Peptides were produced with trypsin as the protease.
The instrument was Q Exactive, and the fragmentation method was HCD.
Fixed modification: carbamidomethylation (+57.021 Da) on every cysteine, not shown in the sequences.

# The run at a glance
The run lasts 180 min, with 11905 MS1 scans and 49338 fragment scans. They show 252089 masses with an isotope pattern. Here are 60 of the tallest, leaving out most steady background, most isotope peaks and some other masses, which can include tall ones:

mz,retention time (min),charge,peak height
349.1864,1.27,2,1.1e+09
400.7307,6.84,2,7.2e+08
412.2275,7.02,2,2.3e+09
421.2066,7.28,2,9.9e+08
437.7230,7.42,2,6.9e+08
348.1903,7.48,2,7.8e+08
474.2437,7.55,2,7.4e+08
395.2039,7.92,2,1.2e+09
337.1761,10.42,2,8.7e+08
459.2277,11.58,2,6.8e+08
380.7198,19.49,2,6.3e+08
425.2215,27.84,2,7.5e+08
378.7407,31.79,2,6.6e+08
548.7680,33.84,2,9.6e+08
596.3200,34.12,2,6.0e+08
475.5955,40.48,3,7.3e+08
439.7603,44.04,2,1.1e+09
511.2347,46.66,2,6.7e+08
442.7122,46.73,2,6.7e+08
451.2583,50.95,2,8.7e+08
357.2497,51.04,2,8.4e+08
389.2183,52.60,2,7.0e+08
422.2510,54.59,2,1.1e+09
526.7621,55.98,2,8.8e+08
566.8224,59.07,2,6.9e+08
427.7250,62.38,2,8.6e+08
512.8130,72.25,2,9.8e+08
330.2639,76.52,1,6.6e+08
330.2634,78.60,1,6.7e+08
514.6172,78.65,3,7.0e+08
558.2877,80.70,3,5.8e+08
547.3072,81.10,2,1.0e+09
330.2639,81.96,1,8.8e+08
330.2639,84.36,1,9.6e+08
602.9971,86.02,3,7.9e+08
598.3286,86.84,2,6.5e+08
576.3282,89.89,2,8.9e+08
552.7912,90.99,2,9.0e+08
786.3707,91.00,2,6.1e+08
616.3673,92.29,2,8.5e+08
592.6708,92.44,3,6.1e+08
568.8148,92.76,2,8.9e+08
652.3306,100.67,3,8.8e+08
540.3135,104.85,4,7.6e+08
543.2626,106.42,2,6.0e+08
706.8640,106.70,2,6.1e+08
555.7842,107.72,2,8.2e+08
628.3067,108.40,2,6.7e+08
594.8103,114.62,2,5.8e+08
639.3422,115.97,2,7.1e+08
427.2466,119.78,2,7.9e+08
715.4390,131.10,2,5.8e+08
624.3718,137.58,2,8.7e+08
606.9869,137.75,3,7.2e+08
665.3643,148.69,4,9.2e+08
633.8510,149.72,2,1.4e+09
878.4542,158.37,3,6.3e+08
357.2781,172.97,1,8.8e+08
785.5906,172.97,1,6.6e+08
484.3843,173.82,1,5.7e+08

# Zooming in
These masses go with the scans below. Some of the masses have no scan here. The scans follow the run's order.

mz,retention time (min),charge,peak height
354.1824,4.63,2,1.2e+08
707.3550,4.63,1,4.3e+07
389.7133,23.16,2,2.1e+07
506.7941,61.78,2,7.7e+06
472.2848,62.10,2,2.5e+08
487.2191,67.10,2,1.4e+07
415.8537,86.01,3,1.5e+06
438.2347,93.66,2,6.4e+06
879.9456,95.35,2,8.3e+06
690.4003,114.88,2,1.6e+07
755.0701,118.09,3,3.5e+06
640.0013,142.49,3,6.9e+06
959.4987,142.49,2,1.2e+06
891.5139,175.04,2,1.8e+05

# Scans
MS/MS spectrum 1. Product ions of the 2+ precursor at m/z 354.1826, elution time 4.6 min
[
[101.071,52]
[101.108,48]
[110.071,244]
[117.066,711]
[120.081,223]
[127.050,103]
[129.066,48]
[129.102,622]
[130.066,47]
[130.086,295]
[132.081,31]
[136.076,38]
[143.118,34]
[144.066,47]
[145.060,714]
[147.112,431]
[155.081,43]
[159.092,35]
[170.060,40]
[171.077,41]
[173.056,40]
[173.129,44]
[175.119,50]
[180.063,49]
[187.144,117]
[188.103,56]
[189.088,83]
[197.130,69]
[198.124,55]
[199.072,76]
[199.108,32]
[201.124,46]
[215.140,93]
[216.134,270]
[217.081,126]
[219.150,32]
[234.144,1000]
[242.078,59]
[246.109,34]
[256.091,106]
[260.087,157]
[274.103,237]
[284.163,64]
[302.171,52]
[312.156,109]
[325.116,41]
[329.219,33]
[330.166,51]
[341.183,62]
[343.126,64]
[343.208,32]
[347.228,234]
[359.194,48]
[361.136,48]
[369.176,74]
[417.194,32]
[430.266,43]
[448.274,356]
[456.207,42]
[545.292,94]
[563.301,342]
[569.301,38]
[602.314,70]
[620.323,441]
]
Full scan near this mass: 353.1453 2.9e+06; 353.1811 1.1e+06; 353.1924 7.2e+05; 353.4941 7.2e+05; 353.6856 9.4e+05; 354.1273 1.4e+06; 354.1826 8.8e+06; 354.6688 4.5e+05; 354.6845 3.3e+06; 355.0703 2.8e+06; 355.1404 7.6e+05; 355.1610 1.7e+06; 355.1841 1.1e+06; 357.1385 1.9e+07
Putative IDs:
* SGDTLSK (confidence 99%)
Peak identities:
[
[101.071,52] <unknown>
[101.108,48] <imm. K>
[110.071,244] <unknown>
[117.066,711] <a2>
[120.081,223] <unknown>
[127.050,103] <b2-H2O>
[129.066,48] <unknown>
[129.102,622] <y1-H2O>
[130.066,47] <unknown>
[130.086,295] <y1-NH3>
[132.081,31] <unknown>
[136.076,38] <unknown>
[143.118,34] <unknown>
[144.066,47] <unknown>
[145.060,714] <b2>
[147.112,431] <y1>
[155.081,43] <unknown>
[159.092,35] <unknown>
[170.060,40] <unknown>
[171.077,41] <unknown>
[173.056,40] <int(GD)>
[173.129,44] <int(LS-CO)>
[175.119,50] <unknown>
[180.063,49] <unknown>
[187.144,117] <int(TL-CO)>
[188.103,56] <unknown>
[189.088,83] <int(DT-CO)>
[197.130,69] <int(TL-H2O)>
[198.124,55] <unknown>
[199.072,76] <int(DT-H2O)>
[199.108,32] <unknown>
[201.124,46] <int(LS)>
[215.140,93] <int(TL)>
[216.134,270] <y2-H2O>
[217.081,126] <int(DT)>
[219.150,32] <unknown>
[234.144,1000] <y2>
[242.078,59] <b3-H2O>
[246.109,34] <unknown>
[256.091,106] <int(GDT-H2O)>
[260.087,157] <b3>
[274.103,237] <int(GDT)>
[284.163,64] <unknown>
[302.171,52] <int(TLS)>
[312.156,109] <int(DTL-H2O)>
[325.116,41] <unknown>
[329.219,33] <y3-H2O>
[330.166,51] <int(DTL)>
[341.183,62] <unknown>
[343.126,64] <b4-H2O>
[343.208,32] <unknown>
[347.228,234] <y3>
[359.194,48] <unknown>
[361.136,48] <b4>
[369.176,74] <unknown>
[417.194,32] <int(DTLS)>
[430.266,43] <y4-H2O>
[448.274,356] <y4>
[456.207,42] <b5-H2O>
[545.292,94] <y5-H2O>
[563.301,342] <y5>
[569.301,38] <unknown>
[602.314,70] <y6-H2O>
[620.323,441] <y6>
]

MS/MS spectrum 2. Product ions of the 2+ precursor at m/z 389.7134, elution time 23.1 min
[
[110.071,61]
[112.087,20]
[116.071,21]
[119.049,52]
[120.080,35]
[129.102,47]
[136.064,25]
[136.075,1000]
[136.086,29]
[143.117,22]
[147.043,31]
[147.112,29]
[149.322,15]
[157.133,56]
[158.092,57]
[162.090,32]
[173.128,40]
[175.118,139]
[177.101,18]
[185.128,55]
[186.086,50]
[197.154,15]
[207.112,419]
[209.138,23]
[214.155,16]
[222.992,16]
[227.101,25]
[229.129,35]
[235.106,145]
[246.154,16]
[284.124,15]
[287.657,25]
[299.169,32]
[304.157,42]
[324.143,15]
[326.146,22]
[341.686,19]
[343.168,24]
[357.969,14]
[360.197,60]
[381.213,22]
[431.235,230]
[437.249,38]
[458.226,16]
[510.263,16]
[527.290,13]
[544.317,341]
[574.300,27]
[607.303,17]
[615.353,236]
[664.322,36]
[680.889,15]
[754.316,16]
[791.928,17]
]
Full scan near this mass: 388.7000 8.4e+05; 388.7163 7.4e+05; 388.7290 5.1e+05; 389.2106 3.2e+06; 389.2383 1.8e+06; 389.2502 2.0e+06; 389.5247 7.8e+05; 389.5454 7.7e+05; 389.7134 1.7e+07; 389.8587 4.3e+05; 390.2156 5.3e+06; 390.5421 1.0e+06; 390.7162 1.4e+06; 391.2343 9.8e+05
Putative IDs:
* YALANAR (confidence 99%)
Peak identities:
[
[110.071,61] <unknown>
[112.087,20] <imm. R-NH3>
[116.071,21] <unknown>
[119.049,52] <unknown>
[120.080,35] <unknown>
[129.102,47] <unknown>
[136.064,25] <unknown>
[136.075,1000] <imm. Y>
[136.086,29] <unknown>
[143.117,22] <unknown>
[147.043,31] <unknown>
[147.112,29] <unknown>
[149.322,15] <unknown>
[157.133,56] <int(AL-CO)>
[158.092,57] <y1-NH3>
[162.090,32] <unknown>
[173.128,40] <unknown>
[175.118,139] <y1>
[177.101,18] <unknown>
[185.128,55] <int(AL)>
[186.086,50] <int(AN)>
[197.154,15] <unknown>
[207.112,419] <a2>
[209.138,23] <unknown>
[214.155,16] <unknown>
[222.992,16] <unknown>
[227.101,25] <unknown>
[229.129,35] <y2-NH3>
[235.106,145] <b2>
[246.154,16] <y2>
[284.124,15] <unknown>
[287.657,25] <unknown>
[299.169,32] <int(LAN)>
[304.157,42] <unknown>
[324.143,15] <unknown>
[326.146,22] <unknown>
[341.686,19] <unknown>
[343.168,24] <y3-NH3>
[357.969,14] <unknown>
[360.197,60] <y3>
[381.213,22] <unknown>
[431.235,230] <y4>
[437.249,38] <unknown>
[458.226,16] <unknown>
[510.263,16] <unknown>
[527.290,13] <y5-NH3>
[544.317,341] <y5>
[574.300,27] <unknown>
[607.303,17] <unknown>
[615.353,236] <y6>
[664.322,36] <unknown>
[680.889,15] <unknown>
[754.316,16] <unknown>
[791.928,17] <unknown>
]

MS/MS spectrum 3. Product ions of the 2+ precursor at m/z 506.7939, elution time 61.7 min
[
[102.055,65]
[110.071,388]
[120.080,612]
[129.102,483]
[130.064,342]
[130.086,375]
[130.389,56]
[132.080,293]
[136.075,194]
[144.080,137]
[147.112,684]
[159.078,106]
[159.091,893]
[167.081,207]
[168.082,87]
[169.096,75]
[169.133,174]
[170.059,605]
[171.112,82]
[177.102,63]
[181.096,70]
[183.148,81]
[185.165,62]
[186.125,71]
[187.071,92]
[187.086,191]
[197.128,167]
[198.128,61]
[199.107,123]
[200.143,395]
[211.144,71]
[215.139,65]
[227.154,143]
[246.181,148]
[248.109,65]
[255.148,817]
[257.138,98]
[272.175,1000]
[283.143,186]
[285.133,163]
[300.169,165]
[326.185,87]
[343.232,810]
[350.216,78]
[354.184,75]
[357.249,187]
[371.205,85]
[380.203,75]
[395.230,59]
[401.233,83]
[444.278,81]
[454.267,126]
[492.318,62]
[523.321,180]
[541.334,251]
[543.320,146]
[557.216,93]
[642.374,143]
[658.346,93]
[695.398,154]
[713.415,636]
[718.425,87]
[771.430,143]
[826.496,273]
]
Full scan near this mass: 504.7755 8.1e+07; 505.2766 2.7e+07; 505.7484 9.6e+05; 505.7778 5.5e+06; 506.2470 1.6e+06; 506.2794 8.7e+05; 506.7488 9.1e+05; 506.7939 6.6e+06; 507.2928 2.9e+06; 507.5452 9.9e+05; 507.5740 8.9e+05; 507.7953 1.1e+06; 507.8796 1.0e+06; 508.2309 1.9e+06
Putative IDs:
* WLATPTPVK (confidence 99%)
Peak identities:
[
[102.055,65] <unknown>
[110.071,388] <unknown>
[120.080,612] <unknown>
[129.102,483] <y1-H2O>
[130.064,342] <unknown>
[130.086,375] <y1-NH3>
[130.389,56] <unknown>
[132.080,293] <unknown>
[136.075,194] <unknown>
[144.080,137] <unknown>
[147.112,684] <y1>
[159.078,106] <unknown>
[159.091,893] <imm. W>
[167.081,207] <unknown>
[168.082,87] <unknown>
[169.096,75] <unknown>
[169.133,174] <int(PV-CO)>
[170.059,605] <unknown>
[171.112,82] <int(TP-CO)>
[177.102,63] <unknown>
[181.096,70] <int(TP-H2O)>
[183.148,81] <unknown>
[185.165,62] <unknown>
[186.125,71] <unknown>
[187.071,92] <unknown>
[187.086,191] <unknown>
[197.128,167] <int(PV)>
[198.128,61] <unknown>
[199.107,123] <int(TP)>
[200.143,395] <unknown>
[211.144,71] <unknown>
[215.139,65] <unknown>
[227.154,143] <unknown>
[246.181,148] <y2>
[248.109,65] <unknown>
[255.148,817] <unknown>
[257.138,98] <unknown>
[272.175,1000] <a2>
[283.143,186] <unknown>
[285.133,163] <unknown>
[300.169,165] <b2>
[326.185,87] <unknown>
[343.232,810] <y3>
[350.216,78] <unknown>
[354.184,75] <unknown>
[357.249,187] <unknown>
[371.205,85] <b3>
[380.203,75] <unknown>
[395.230,59] <unknown>
[401.233,83] <unknown>
[444.278,81] <y4>
[454.267,126] <unknown>
[492.318,62] <unknown>
[523.321,180] <y5-H2O>
[541.334,251] <y5>
[543.320,146] <unknown>
[557.216,93] <unknown>
[642.374,143] <y6>
[658.346,93] <unknown>
[695.398,154] <y7-H2O>
[713.415,636] <y7>
[718.425,87] <unknown>
[771.430,143] <unknown>
[826.496,273] <y8>
]

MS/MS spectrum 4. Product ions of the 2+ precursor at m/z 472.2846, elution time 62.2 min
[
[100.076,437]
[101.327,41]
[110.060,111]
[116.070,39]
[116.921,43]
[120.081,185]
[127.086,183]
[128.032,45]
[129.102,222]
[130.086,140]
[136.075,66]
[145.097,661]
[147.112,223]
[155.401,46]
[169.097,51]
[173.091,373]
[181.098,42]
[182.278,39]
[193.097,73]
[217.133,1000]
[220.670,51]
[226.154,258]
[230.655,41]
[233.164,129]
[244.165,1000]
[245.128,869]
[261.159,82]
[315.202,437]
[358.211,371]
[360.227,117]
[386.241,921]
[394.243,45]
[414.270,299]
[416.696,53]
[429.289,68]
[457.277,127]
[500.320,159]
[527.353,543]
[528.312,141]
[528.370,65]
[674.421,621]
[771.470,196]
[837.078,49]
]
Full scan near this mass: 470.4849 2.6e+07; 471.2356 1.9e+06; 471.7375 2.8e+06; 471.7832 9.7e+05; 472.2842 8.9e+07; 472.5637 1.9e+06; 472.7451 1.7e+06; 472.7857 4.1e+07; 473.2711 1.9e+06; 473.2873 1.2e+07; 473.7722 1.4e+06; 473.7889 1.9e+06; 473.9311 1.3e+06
Putative IDs:
* ATPFIVAPK (confidence 99%)
Peak identities:
[
[100.076,437] <unknown>
[101.327,41] <unknown>
[110.060,111] <unknown>
[116.070,39] <unknown>
[116.921,43] <unknown>
[120.081,185] <imm. F>
[127.086,183] <unknown>
[128.032,45] <unknown>
[129.102,222] <y1-H2O>
[130.086,140] <y1-NH3>
[136.075,66] <unknown>
[145.097,661] <a2>
[147.112,223] <y1>
[155.401,46] <unknown>
[169.097,51] <int(AP)>
[173.091,373] <b2>
[181.098,42] <unknown>
[182.278,39] <unknown>
[193.097,73] <unknown>
[217.133,1000] <int(PF-CO)>
[220.670,51] <unknown>
[226.154,258] <y2-H2O>
[230.655,41] <unknown>
[233.164,129] <int(FI-CO)>
[244.165,1000] <y2>
[245.128,869] <int(PF)>
[261.159,82] <int(FI)>
[315.202,437] <y3>
[358.211,371] <int(PFI)>
[360.227,117] <int(FIV)>
[386.241,921] <y7++>
[394.243,45] <unknown>
[414.270,299] <y4>
[416.696,53] <unknown>
[429.289,68] <unknown>
[457.277,127] <int(PFIV)>
[500.320,159] <unknown>
[527.353,543] <y5>
[528.312,141] <unknown>
[528.370,65] <unknown>
[674.421,621] <y6>
[771.470,196] <y7>
[837.078,49] <unknown>
]

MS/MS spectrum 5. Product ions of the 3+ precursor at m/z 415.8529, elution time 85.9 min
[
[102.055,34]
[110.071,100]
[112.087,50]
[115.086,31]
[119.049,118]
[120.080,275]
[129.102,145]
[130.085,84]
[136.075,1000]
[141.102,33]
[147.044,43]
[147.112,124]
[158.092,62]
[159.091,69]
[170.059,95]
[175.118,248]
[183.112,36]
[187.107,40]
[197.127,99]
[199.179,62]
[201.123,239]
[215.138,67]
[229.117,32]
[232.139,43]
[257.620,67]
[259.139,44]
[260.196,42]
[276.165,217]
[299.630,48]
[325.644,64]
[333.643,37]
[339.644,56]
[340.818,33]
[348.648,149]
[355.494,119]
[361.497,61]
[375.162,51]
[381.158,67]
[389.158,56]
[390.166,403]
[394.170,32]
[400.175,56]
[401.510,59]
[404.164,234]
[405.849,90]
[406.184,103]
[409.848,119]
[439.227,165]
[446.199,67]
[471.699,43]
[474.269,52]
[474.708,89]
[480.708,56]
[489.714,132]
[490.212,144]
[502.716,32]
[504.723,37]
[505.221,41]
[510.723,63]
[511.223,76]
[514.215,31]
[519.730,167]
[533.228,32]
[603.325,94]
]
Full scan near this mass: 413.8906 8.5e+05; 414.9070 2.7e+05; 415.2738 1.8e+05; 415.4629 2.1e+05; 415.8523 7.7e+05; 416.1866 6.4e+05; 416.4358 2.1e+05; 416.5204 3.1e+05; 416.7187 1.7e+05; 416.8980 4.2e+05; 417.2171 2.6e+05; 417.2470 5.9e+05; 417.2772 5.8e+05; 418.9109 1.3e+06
Putative IDs: no confident match

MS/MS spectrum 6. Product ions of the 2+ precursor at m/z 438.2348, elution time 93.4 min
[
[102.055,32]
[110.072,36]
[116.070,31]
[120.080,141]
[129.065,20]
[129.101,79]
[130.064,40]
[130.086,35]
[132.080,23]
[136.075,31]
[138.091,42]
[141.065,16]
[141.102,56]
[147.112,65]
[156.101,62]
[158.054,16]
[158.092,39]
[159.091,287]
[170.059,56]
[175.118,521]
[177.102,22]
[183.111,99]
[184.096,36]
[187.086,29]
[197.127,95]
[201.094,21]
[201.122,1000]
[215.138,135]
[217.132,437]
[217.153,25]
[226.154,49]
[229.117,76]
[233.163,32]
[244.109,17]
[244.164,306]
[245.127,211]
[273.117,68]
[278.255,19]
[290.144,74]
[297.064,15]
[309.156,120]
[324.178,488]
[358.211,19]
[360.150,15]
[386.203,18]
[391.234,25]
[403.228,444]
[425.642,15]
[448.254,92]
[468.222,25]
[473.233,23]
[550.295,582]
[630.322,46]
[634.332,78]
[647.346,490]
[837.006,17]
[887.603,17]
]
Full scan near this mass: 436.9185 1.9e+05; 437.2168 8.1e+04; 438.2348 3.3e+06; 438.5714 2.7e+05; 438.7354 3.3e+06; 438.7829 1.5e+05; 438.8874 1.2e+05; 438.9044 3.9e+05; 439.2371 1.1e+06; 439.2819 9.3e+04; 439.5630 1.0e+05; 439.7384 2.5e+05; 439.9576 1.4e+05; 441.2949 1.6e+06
Putative IDs:
* DLPFIDR (confidence 85%)
Peak identities:
[
[102.055,32] <unknown>
[110.072,36] <unknown>
[116.070,31] <unknown>
[120.080,141] <imm. F>
[129.065,20] <unknown>
[129.101,79] <unknown>
[130.064,40] <unknown>
[130.086,35] <unknown>
[132.080,23] <unknown>
[136.075,31] <unknown>
[138.091,42] <unknown>
[141.065,16] <unknown>
[141.102,56] <unknown>
[147.112,65] <unknown>
[156.101,62] <unknown>
[158.054,16] <unknown>
[158.092,39] <y1-NH3>
[159.091,287] <unknown>
[170.059,56] <unknown>
[175.118,521] <y1>
[177.102,22] <unknown>
[183.111,99] <unknown>
[184.096,36] <unknown>
[187.086,29] <unknown>
[197.127,95] <unknown>
[201.094,21] <unknown>
[201.122,1000] <a2>
[215.138,135] <unknown>
[217.132,437] <int(PF-CO)>
[217.153,25] <unknown>
[226.154,49] <unknown>
[229.117,76] <b2>
[233.163,32] <unknown>
[244.109,17] <unknown>
[244.164,306] <unknown>
[245.127,211] <int(PF)>
[273.117,68] <y2-NH3>
[278.255,19] <unknown>
[290.144,74] <y2>
[297.064,15] <unknown>
[309.156,120] <unknown>
[324.178,488] <y5++>
[358.211,19] <int(LPF)>
[360.150,15] <unknown>
[386.203,18] <y3-NH3>
[391.234,25] <unknown>
[403.228,444] <y3>
[425.642,15] <unknown>
[448.254,92] <unknown>
[468.222,25] <unknown>
[473.233,23] <b4>
[550.295,582] <y4>
[630.322,46] <y5-NH3>
[634.332,78] <unknown>
[647.346,490] <y5>
[837.006,17] <unknown>
[887.603,17] <unknown>
]

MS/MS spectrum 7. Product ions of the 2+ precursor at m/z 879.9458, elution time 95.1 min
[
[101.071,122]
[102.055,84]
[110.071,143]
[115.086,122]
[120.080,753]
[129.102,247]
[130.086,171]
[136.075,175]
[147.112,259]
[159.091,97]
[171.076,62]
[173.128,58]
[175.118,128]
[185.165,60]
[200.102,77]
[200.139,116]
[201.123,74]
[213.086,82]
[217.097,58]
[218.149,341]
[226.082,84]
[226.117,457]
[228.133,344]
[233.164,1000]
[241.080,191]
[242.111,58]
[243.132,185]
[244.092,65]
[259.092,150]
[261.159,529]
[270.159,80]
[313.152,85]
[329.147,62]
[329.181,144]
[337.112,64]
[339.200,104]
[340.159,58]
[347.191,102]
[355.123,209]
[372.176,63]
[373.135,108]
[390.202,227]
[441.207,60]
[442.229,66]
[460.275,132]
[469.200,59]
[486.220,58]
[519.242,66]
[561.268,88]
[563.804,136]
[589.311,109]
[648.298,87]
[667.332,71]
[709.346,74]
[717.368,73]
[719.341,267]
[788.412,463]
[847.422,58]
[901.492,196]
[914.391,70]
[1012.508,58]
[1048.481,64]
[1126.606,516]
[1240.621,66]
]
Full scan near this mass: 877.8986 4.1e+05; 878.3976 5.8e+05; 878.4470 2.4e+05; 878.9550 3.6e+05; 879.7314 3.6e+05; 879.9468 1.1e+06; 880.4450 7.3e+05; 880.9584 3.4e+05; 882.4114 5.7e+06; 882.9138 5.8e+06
Putative IDs:
* FLEENPQIAQEIEAK (confidence 99%)
Peak identities:
[
[101.071,122] <imm. Q>
[102.055,84] <imm. E>
[110.071,143] <unknown>
[115.086,122] <unknown>
[120.080,753] <imm. F>
[129.102,247] <y1-H2O>
[130.086,171] <y1-NH3>
[136.075,175] <unknown>
[147.112,259] <y1>
[159.091,97] <unknown>
[171.076,62] <unknown>
[173.128,58] <unknown>
[175.118,128] <unknown>
[185.165,60] <unknown>
[200.102,77] <int(AQ)>
[200.139,116] <y2-H2O>
[201.123,74] <y2-NH3>
[213.086,82] <unknown>
[217.097,58] <unknown>
[218.149,341] <y2>
[226.082,84] <int(EN-H2O)>
[226.117,457] <int(PQ)>
[228.133,344] <unknown>
[233.164,1000] <a2>
[241.080,191] <int(EE-H2O)>
[242.111,58] <unknown>
[243.132,185] <int(LE)>
[244.092,65] <int(EN)>
[259.092,150] <int(EE)>
[261.159,529] <b2>
[270.159,80] <unknown>
[313.152,85] <unknown>
[329.147,62] <int(AQE)>
[329.181,144] <y3-H2O>
[337.112,64] <unknown>
[339.200,104] <int(PQI)>
[340.159,58] <int(NPQ)>
[347.191,102] <y3>
[355.123,209] <int(EEN-H2O)>
[372.176,63] <int(LEE)>
[373.135,108] <int(EEN)>
[390.202,227] <b3>
[441.207,60] <unknown>
[442.229,66] <int(IAQE)>
[460.275,132] <y4>
[469.200,59] <int(ENPQ)>
[486.220,58] <int(LEEN)>
[519.242,66] <b4>
[561.268,88] <unknown>
[563.804,136] <y10++>
[589.311,109] <y5>
[648.298,87] <unknown>
[667.332,71] <unknown>
[709.346,74] <unknown>
[717.368,73] <y6>
[719.341,267] <unknown>
[788.412,463] <y7>
[847.422,58] <unknown>
[901.492,196] <y8>
[914.391,70] <unknown>
[1012.508,58] <unknown>
[1048.481,64] <unknown>
[1126.606,516] <y10>
[1240.621,66] <unknown>
]

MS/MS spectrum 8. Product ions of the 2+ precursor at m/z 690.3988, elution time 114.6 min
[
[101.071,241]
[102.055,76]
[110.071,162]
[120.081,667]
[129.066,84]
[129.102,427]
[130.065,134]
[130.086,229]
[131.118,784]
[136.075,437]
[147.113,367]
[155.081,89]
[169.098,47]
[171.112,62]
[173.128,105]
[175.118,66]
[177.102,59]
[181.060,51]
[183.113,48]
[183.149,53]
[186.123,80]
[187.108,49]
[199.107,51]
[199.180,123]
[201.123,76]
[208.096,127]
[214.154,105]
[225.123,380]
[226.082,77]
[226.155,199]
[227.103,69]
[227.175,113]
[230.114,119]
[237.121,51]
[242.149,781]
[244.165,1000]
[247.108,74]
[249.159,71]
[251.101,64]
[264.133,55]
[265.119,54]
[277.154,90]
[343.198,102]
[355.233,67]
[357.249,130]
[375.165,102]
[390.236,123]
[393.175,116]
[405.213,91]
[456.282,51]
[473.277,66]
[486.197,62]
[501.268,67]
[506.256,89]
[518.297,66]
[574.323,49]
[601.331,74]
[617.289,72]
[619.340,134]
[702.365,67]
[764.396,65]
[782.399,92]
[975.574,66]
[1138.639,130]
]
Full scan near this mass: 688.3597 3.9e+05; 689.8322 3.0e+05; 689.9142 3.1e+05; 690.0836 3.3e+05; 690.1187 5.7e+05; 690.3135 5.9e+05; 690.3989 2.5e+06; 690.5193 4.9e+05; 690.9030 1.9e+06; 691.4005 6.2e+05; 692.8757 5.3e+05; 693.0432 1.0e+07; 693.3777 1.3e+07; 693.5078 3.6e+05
Putative IDs:
* LQYTQLLYIPK (confidence 99%)
Peak identities:
[
[101.071,241] <imm. Q>
[102.055,76] <unknown>
[110.071,162] <unknown>
[120.081,667] <unknown>
[129.066,84] <unknown>
[129.102,427] <y1-H2O>
[130.065,134] <unknown>
[130.086,229] <y1-NH3>
[131.118,784] <unknown>
[136.075,437] <imm. Y>
[147.113,367] <y1>
[155.081,89] <unknown>
[169.098,47] <unknown>
[171.112,62] <unknown>
[173.128,105] <unknown>
[175.118,66] <unknown>
[177.102,59] <unknown>
[181.060,51] <unknown>
[183.113,48] <unknown>
[183.149,53] <unknown>
[186.123,80] <unknown>
[187.108,49] <unknown>
[199.107,51] <unknown>
[199.180,123] <unknown>
[201.123,76] <unknown>
[208.096,127] <unknown>
[214.154,105] <a2>
[225.123,380] <b2-NH3>
[226.082,77] <unknown>
[226.155,199] <y2-H2O>
[227.103,69] <unknown>
[227.175,113] <unknown>
[230.114,119] <unknown>
[237.121,51] <unknown>
[242.149,781] <b2>
[244.165,1000] <y2>
[247.108,74] <unknown>
[249.159,71] <unknown>
[251.101,64] <unknown>
[264.133,55] <unknown>
[265.119,54] <unknown>
[277.154,90] <unknown>
[343.198,102] <int(TQL)>
[355.233,67] <int(QLL)>
[357.249,130] <y3>
[375.165,102] <int(QYT-H2O)>
[390.236,123] <int(LLY)>
[393.175,116] <int(QYT)>
[405.213,91] <b3>
[456.282,51] <int(TQLL)>
[473.277,66] <unknown>
[486.197,62] <unknown>
[501.268,67] <unknown>
[506.256,89] <b4>
[518.297,66] <int(QLLY)>
[574.323,49] <unknown>
[601.331,74] <unknown>
[617.289,72] <b5-NH3>
[619.340,134] <unknown>
[702.365,67] <unknown>
[764.396,65] <unknown>
[782.399,92] <unknown>
[975.574,66] <y8>
[1138.639,130] <y9>
]

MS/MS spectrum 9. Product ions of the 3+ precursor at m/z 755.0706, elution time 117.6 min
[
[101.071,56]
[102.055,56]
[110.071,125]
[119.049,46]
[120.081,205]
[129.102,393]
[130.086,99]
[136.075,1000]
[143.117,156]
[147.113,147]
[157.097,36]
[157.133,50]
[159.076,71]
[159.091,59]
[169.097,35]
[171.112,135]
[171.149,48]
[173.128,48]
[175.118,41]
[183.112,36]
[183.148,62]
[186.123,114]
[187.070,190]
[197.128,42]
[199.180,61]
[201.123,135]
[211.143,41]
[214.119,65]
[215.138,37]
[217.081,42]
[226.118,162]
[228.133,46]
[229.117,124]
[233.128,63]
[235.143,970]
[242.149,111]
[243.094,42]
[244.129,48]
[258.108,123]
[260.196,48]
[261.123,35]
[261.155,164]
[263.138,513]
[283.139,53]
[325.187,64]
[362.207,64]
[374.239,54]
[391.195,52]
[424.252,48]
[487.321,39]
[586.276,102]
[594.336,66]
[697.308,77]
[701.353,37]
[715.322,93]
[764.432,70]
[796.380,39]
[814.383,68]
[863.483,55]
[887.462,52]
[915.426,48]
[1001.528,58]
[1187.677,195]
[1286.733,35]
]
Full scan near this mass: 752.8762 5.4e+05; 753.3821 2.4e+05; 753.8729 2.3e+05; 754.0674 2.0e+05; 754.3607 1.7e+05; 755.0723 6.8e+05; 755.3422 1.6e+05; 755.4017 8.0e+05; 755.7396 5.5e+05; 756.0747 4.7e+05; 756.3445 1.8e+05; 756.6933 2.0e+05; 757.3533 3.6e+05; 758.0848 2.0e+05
Putative IDs:
* YVVEGEDGKVPQVVNYLINK (confidence 99%)
Peak identities:
[
[101.071,56] <imm. Q>
[102.055,56] <imm. E>
[110.071,125] <unknown>
[119.049,46] <unknown>
[120.081,205] <unknown>
[129.102,393] <y1-H2O>
[130.086,99] <y1-NH3>
[136.075,1000] <imm. Y>
[143.117,156] <unknown>
[147.113,147] <y1>
[157.097,36] <unknown>
[157.133,50] <unknown>
[159.076,71] <int(EG-CO)>
[159.091,59] <unknown>
[169.097,35] <unknown>
[171.112,135] <unknown>
[171.149,48] <unknown>
[173.128,48] <unknown>
[175.118,41] <unknown>
[183.112,36] <unknown>
[183.148,62] <unknown>
[186.123,114] <int(GK)>
[187.070,190] <int(EG)>
[197.128,42] <int(VP)>
[199.180,61] <unknown>
[201.123,135] <int(VE-CO)>
[211.143,41] <unknown>
[214.119,65] <int(VN)>
[215.138,37] <unknown>
[217.081,42] <unknown>
[226.118,162] <int(PQ)>
[228.133,46] <int(QV)>
[229.117,124] <int(VE)>
[233.128,63] <unknown>
[235.143,970] <a2>
[242.149,111] <unknown>
[243.094,42] <unknown>
[244.129,48] <y2-NH3>
[258.108,123] <unknown>
[260.196,48] <unknown>
[261.123,35] <unknown>
[261.155,164] <y2>
[263.138,513] <b2>
[283.139,53] <unknown>
[325.187,64] <int(VPQ)>
[362.207,64] <b3>
[374.239,54] <y3>
[391.195,52] <int(NYL)>
[424.252,48] <int(VPQV)>
[487.321,39] <y4>
[586.276,102] <unknown>
[594.336,66] <y10++>
[697.308,77] <unknown>
[701.353,37] <unknown>
[715.322,93] <unknown>
[764.432,70] <y6>
[796.380,39] <unknown>
[814.383,68] <unknown>
[863.483,55] <unknown>
[887.462,52] <unknown>
[915.426,48] <unknown>
[1001.528,58] <unknown>
[1187.677,195] <y10>
[1286.733,35] <y11>
]

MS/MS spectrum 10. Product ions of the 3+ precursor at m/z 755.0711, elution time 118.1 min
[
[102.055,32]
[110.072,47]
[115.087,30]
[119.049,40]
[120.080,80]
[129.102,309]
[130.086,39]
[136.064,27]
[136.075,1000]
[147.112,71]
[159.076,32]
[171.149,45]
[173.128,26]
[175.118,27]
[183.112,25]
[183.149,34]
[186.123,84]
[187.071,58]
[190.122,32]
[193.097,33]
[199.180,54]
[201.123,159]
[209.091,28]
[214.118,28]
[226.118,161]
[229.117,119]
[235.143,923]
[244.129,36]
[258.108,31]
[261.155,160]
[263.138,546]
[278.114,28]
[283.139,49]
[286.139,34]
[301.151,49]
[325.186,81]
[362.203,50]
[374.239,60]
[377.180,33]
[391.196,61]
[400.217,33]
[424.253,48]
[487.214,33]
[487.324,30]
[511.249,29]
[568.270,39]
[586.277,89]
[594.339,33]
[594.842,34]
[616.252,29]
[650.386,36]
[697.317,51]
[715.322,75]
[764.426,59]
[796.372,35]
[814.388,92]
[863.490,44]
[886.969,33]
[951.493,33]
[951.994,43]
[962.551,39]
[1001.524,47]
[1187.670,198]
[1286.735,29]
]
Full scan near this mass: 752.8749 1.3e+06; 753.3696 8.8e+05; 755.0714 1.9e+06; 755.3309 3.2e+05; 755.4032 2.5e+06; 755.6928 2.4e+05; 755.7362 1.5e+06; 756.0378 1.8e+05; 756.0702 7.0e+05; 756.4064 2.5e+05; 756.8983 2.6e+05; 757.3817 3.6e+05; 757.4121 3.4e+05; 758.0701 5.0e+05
The same precursor as scan 9. Shared peaks include that scan's y1, y2, y3, y4, y6, y10, y10++ and y11.
Putative IDs:
* YVVEGEDGKVPQVVNYLINK (confidence 99%)
Peak identities:
[
[102.055,32] <imm. E>
[110.072,47] <unknown>
[115.087,30] <unknown>
[119.049,40] <unknown>
[120.080,80] <unknown>
[129.102,309] <y1-H2O>
[130.086,39] <y1-NH3>
[136.064,27] <unknown>
[136.075,1000] <imm. Y>
[147.112,71] <y1>
[159.076,32] <int(EG-CO)>
[171.149,45] <unknown>
[173.128,26] <unknown>
[175.118,27] <unknown>
[183.112,25] <unknown>
[183.149,34] <unknown>
[186.123,84] <int(GK)>
[187.071,58] <int(EG)>
[190.122,32] <unknown>
[193.097,33] <unknown>
[199.180,54] <unknown>
[201.123,159] <int(VE-CO)>
[209.091,28] <unknown>
[214.118,28] <int(VN)>
[226.118,161] <int(PQ)>
[229.117,119] <int(VE)>
[235.143,923] <a2>
[244.129,36] <y2-NH3>
[258.108,31] <unknown>
[261.155,160] <y2>
[263.138,546] <b2>
[278.114,28] <int(NY)>
[283.139,49] <unknown>
[286.139,34] <int(VEG)>
[301.151,49] <int(DGK)>
[325.186,81] <int(VPQ)>
[362.203,50] <b3>
[374.239,60] <y3>
[377.180,33] <int(VNY)>
[391.196,61] <int(NYL)>
[400.217,33] <int(DGKV)>
[424.253,48] <int(VPQV)>
[487.214,33] <unknown>
[487.324,30] <y4>
[511.249,29] <unknown>
[568.270,39] <unknown>
[586.277,89] <unknown>
[594.339,33] <y10++>
[594.842,34] <y10++ iso1>
[616.252,29] <unknown>
[650.386,36] <y5>
[697.317,51] <unknown>
[715.322,75] <unknown>
[764.426,59] <y6>
[796.372,35] <unknown>
[814.388,92] <unknown>
[863.490,44] <y7>
[886.969,33] <y16++>
[951.493,33] <y17++>
[951.994,43] <y17++ iso1>
[962.551,39] <y8>
[1001.524,47] <unknown>
[1187.670,198] <y10>
[1286.735,29] <y11>
]

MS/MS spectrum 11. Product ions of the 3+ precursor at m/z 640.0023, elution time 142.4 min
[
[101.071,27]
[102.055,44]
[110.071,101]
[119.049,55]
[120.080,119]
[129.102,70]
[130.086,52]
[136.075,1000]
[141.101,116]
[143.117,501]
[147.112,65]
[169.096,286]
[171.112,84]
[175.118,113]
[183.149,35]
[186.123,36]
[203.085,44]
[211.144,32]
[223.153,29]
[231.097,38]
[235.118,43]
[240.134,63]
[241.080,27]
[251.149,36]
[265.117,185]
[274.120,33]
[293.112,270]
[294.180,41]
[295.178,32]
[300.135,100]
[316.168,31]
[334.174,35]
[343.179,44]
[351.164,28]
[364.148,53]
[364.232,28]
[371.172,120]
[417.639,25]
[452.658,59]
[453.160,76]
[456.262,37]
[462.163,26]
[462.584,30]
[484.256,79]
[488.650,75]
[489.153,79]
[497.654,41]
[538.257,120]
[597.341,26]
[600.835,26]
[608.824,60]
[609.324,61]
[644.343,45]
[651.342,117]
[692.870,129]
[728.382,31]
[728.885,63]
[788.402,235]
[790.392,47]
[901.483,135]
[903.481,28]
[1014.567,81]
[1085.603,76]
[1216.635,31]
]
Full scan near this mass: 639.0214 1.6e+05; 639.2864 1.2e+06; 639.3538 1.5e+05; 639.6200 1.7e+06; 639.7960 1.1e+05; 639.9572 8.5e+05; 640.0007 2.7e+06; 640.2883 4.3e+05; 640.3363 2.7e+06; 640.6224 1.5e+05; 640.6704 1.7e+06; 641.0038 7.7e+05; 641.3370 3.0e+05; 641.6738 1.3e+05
Putative IDs:
* GIYEAPAMALLHIAYER (confidence 99%)
Peak identities:
[
[101.071,27] <unknown>
[102.055,44] <imm. E>
[110.071,101] <imm. H>
[119.049,55] <unknown>
[120.080,119] <unknown>
[129.102,70] <unknown>
[130.086,52] <unknown>
[136.075,1000] <imm. Y>
[141.101,116] <int(AP-CO)>
[143.117,501] <a2>
[147.112,65] <unknown>
[169.096,286] <int(AP)>
[171.112,84] <b2>
[175.118,113] <y1>
[183.149,35] <unknown>
[186.123,36] <unknown>
[203.085,44] <int(AM)>
[211.144,32] <unknown>
[223.153,29] <int(LH-CO)>
[231.097,38] <unknown>
[235.118,43] <unknown>
[240.134,63] <int(APA)>
[241.080,27] <unknown>
[251.149,36] <int(LH)>
[265.117,185] <int(YE-CO)>
[274.120,33] <int(AMA)>
[293.112,270] <int(YE)>
[294.180,41] <unknown>
[295.178,32] <unknown>
[300.135,100] <int(PAM)>
[316.168,31] <int(MAL)>
[334.174,35] <b3>
[343.179,44] <unknown>
[351.164,28] <unknown>
[364.148,53] <int(YEA)>
[364.232,28] <int(LLH)>
[371.172,120] <int(APAM)>
[417.639,25] <unknown>
[452.658,59] <unknown>
[453.160,76] <unknown>
[456.262,37] <unknown>
[462.163,26] <unknown>
[462.584,30] <unknown>
[484.256,79] <int(PAMAL)>
[488.650,75] <unknown>
[489.153,79] <unknown>
[497.654,41] <unknown>
[538.257,120] <y4>
[597.341,26] <int(PAMALL)>
[600.835,26] <unknown>
[608.824,60] <y10++>
[609.324,61] <y10++ iso1>
[644.343,45] <y11++>
[651.342,117] <y5>
[692.870,129] <y12++>
[728.382,31] <y13++>
[728.885,63] <unknown>
[788.402,235] <y6>
[790.392,47] <unknown>
[901.483,135] <y7>
[903.481,28] <unknown>
[1014.567,81] <y8>
[1085.603,76] <y9>
[1216.635,31] <y10>
]

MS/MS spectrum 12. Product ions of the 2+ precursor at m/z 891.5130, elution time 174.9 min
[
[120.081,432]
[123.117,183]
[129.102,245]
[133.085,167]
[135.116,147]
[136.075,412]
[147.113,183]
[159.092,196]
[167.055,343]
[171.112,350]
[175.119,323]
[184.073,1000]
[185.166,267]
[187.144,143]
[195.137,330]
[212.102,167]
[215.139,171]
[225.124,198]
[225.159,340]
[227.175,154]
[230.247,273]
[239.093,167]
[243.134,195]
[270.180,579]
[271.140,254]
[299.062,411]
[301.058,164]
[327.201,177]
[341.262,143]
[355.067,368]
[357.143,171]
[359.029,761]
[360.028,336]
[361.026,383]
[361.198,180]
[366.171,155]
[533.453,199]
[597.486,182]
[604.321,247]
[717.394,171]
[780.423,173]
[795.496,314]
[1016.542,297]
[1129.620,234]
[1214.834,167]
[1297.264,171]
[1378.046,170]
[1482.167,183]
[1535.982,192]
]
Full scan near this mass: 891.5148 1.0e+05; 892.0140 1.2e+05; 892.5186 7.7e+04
Putative IDs:
* LGVIGGGVIGLELGSVWR (confidence 90%)
Peak identities:
[
[120.081,432] <unknown>
[123.117,183] <unknown>
[129.102,245] <unknown>
[133.085,167] <unknown>
[135.116,147] <unknown>
[136.075,412] <unknown>
[147.113,183] <unknown>
[159.092,196] <imm. W>
[167.055,343] <unknown>
[171.112,350] <b2>
[175.119,323] <y1>
[184.073,1000] <unknown>
[185.166,267] <unknown>
[187.144,143] <unknown>
[195.137,330] <unknown>
[212.102,167] <unknown>
[215.139,171] <unknown>
[225.124,198] <unknown>
[225.159,340] <unknown>
[227.175,154] <unknown>
[230.247,273] <unknown>
[239.093,167] <unknown>
[243.134,195] <unknown>
[270.180,579] <b3>
[271.140,254] <unknown>
[299.062,411] <unknown>
[301.058,164] <unknown>
[327.201,177] <unknown>
[341.262,143] <unknown>
[355.067,368] <unknown>
[357.143,171] <unknown>
[359.029,761] <unknown>
[360.028,336] <unknown>
[361.026,383] <unknown>
[361.198,180] <y2>
[366.171,155] <unknown>
[533.453,199] <unknown>
[597.486,182] <unknown>
[604.321,247] <y5>
[717.394,171] <y6>
[780.423,173] <unknown>
[795.496,314] <unknown>
[1016.542,297] <y9>
[1129.620,234] <y10>
[1214.834,167] <unknown>
[1297.264,171] <unknown>
[1378.046,170] <unknown>
[1482.167,183] <unknown>
[1535.982,192] <unknown>
]

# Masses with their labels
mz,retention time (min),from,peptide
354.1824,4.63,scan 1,SGDTLSK
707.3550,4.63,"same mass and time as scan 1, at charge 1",SGDTLSK
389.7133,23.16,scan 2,YALANAR
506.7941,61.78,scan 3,WLATPTPVK
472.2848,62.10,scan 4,ATPFIVAPK
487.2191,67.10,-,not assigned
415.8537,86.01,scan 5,not assigned
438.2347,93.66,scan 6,DLPFIDR
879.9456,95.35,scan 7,FLEENPQIAQEIEAK
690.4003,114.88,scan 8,LQYTQLLYIPK
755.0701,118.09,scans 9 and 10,YVVEGEDGKVPQVVNYLINK
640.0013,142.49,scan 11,GIYEAPAMALLHIAYER
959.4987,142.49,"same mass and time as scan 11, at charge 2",GIYEAPAMALLHIAYER
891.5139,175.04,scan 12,LGVIGGGVIGLELGSVWR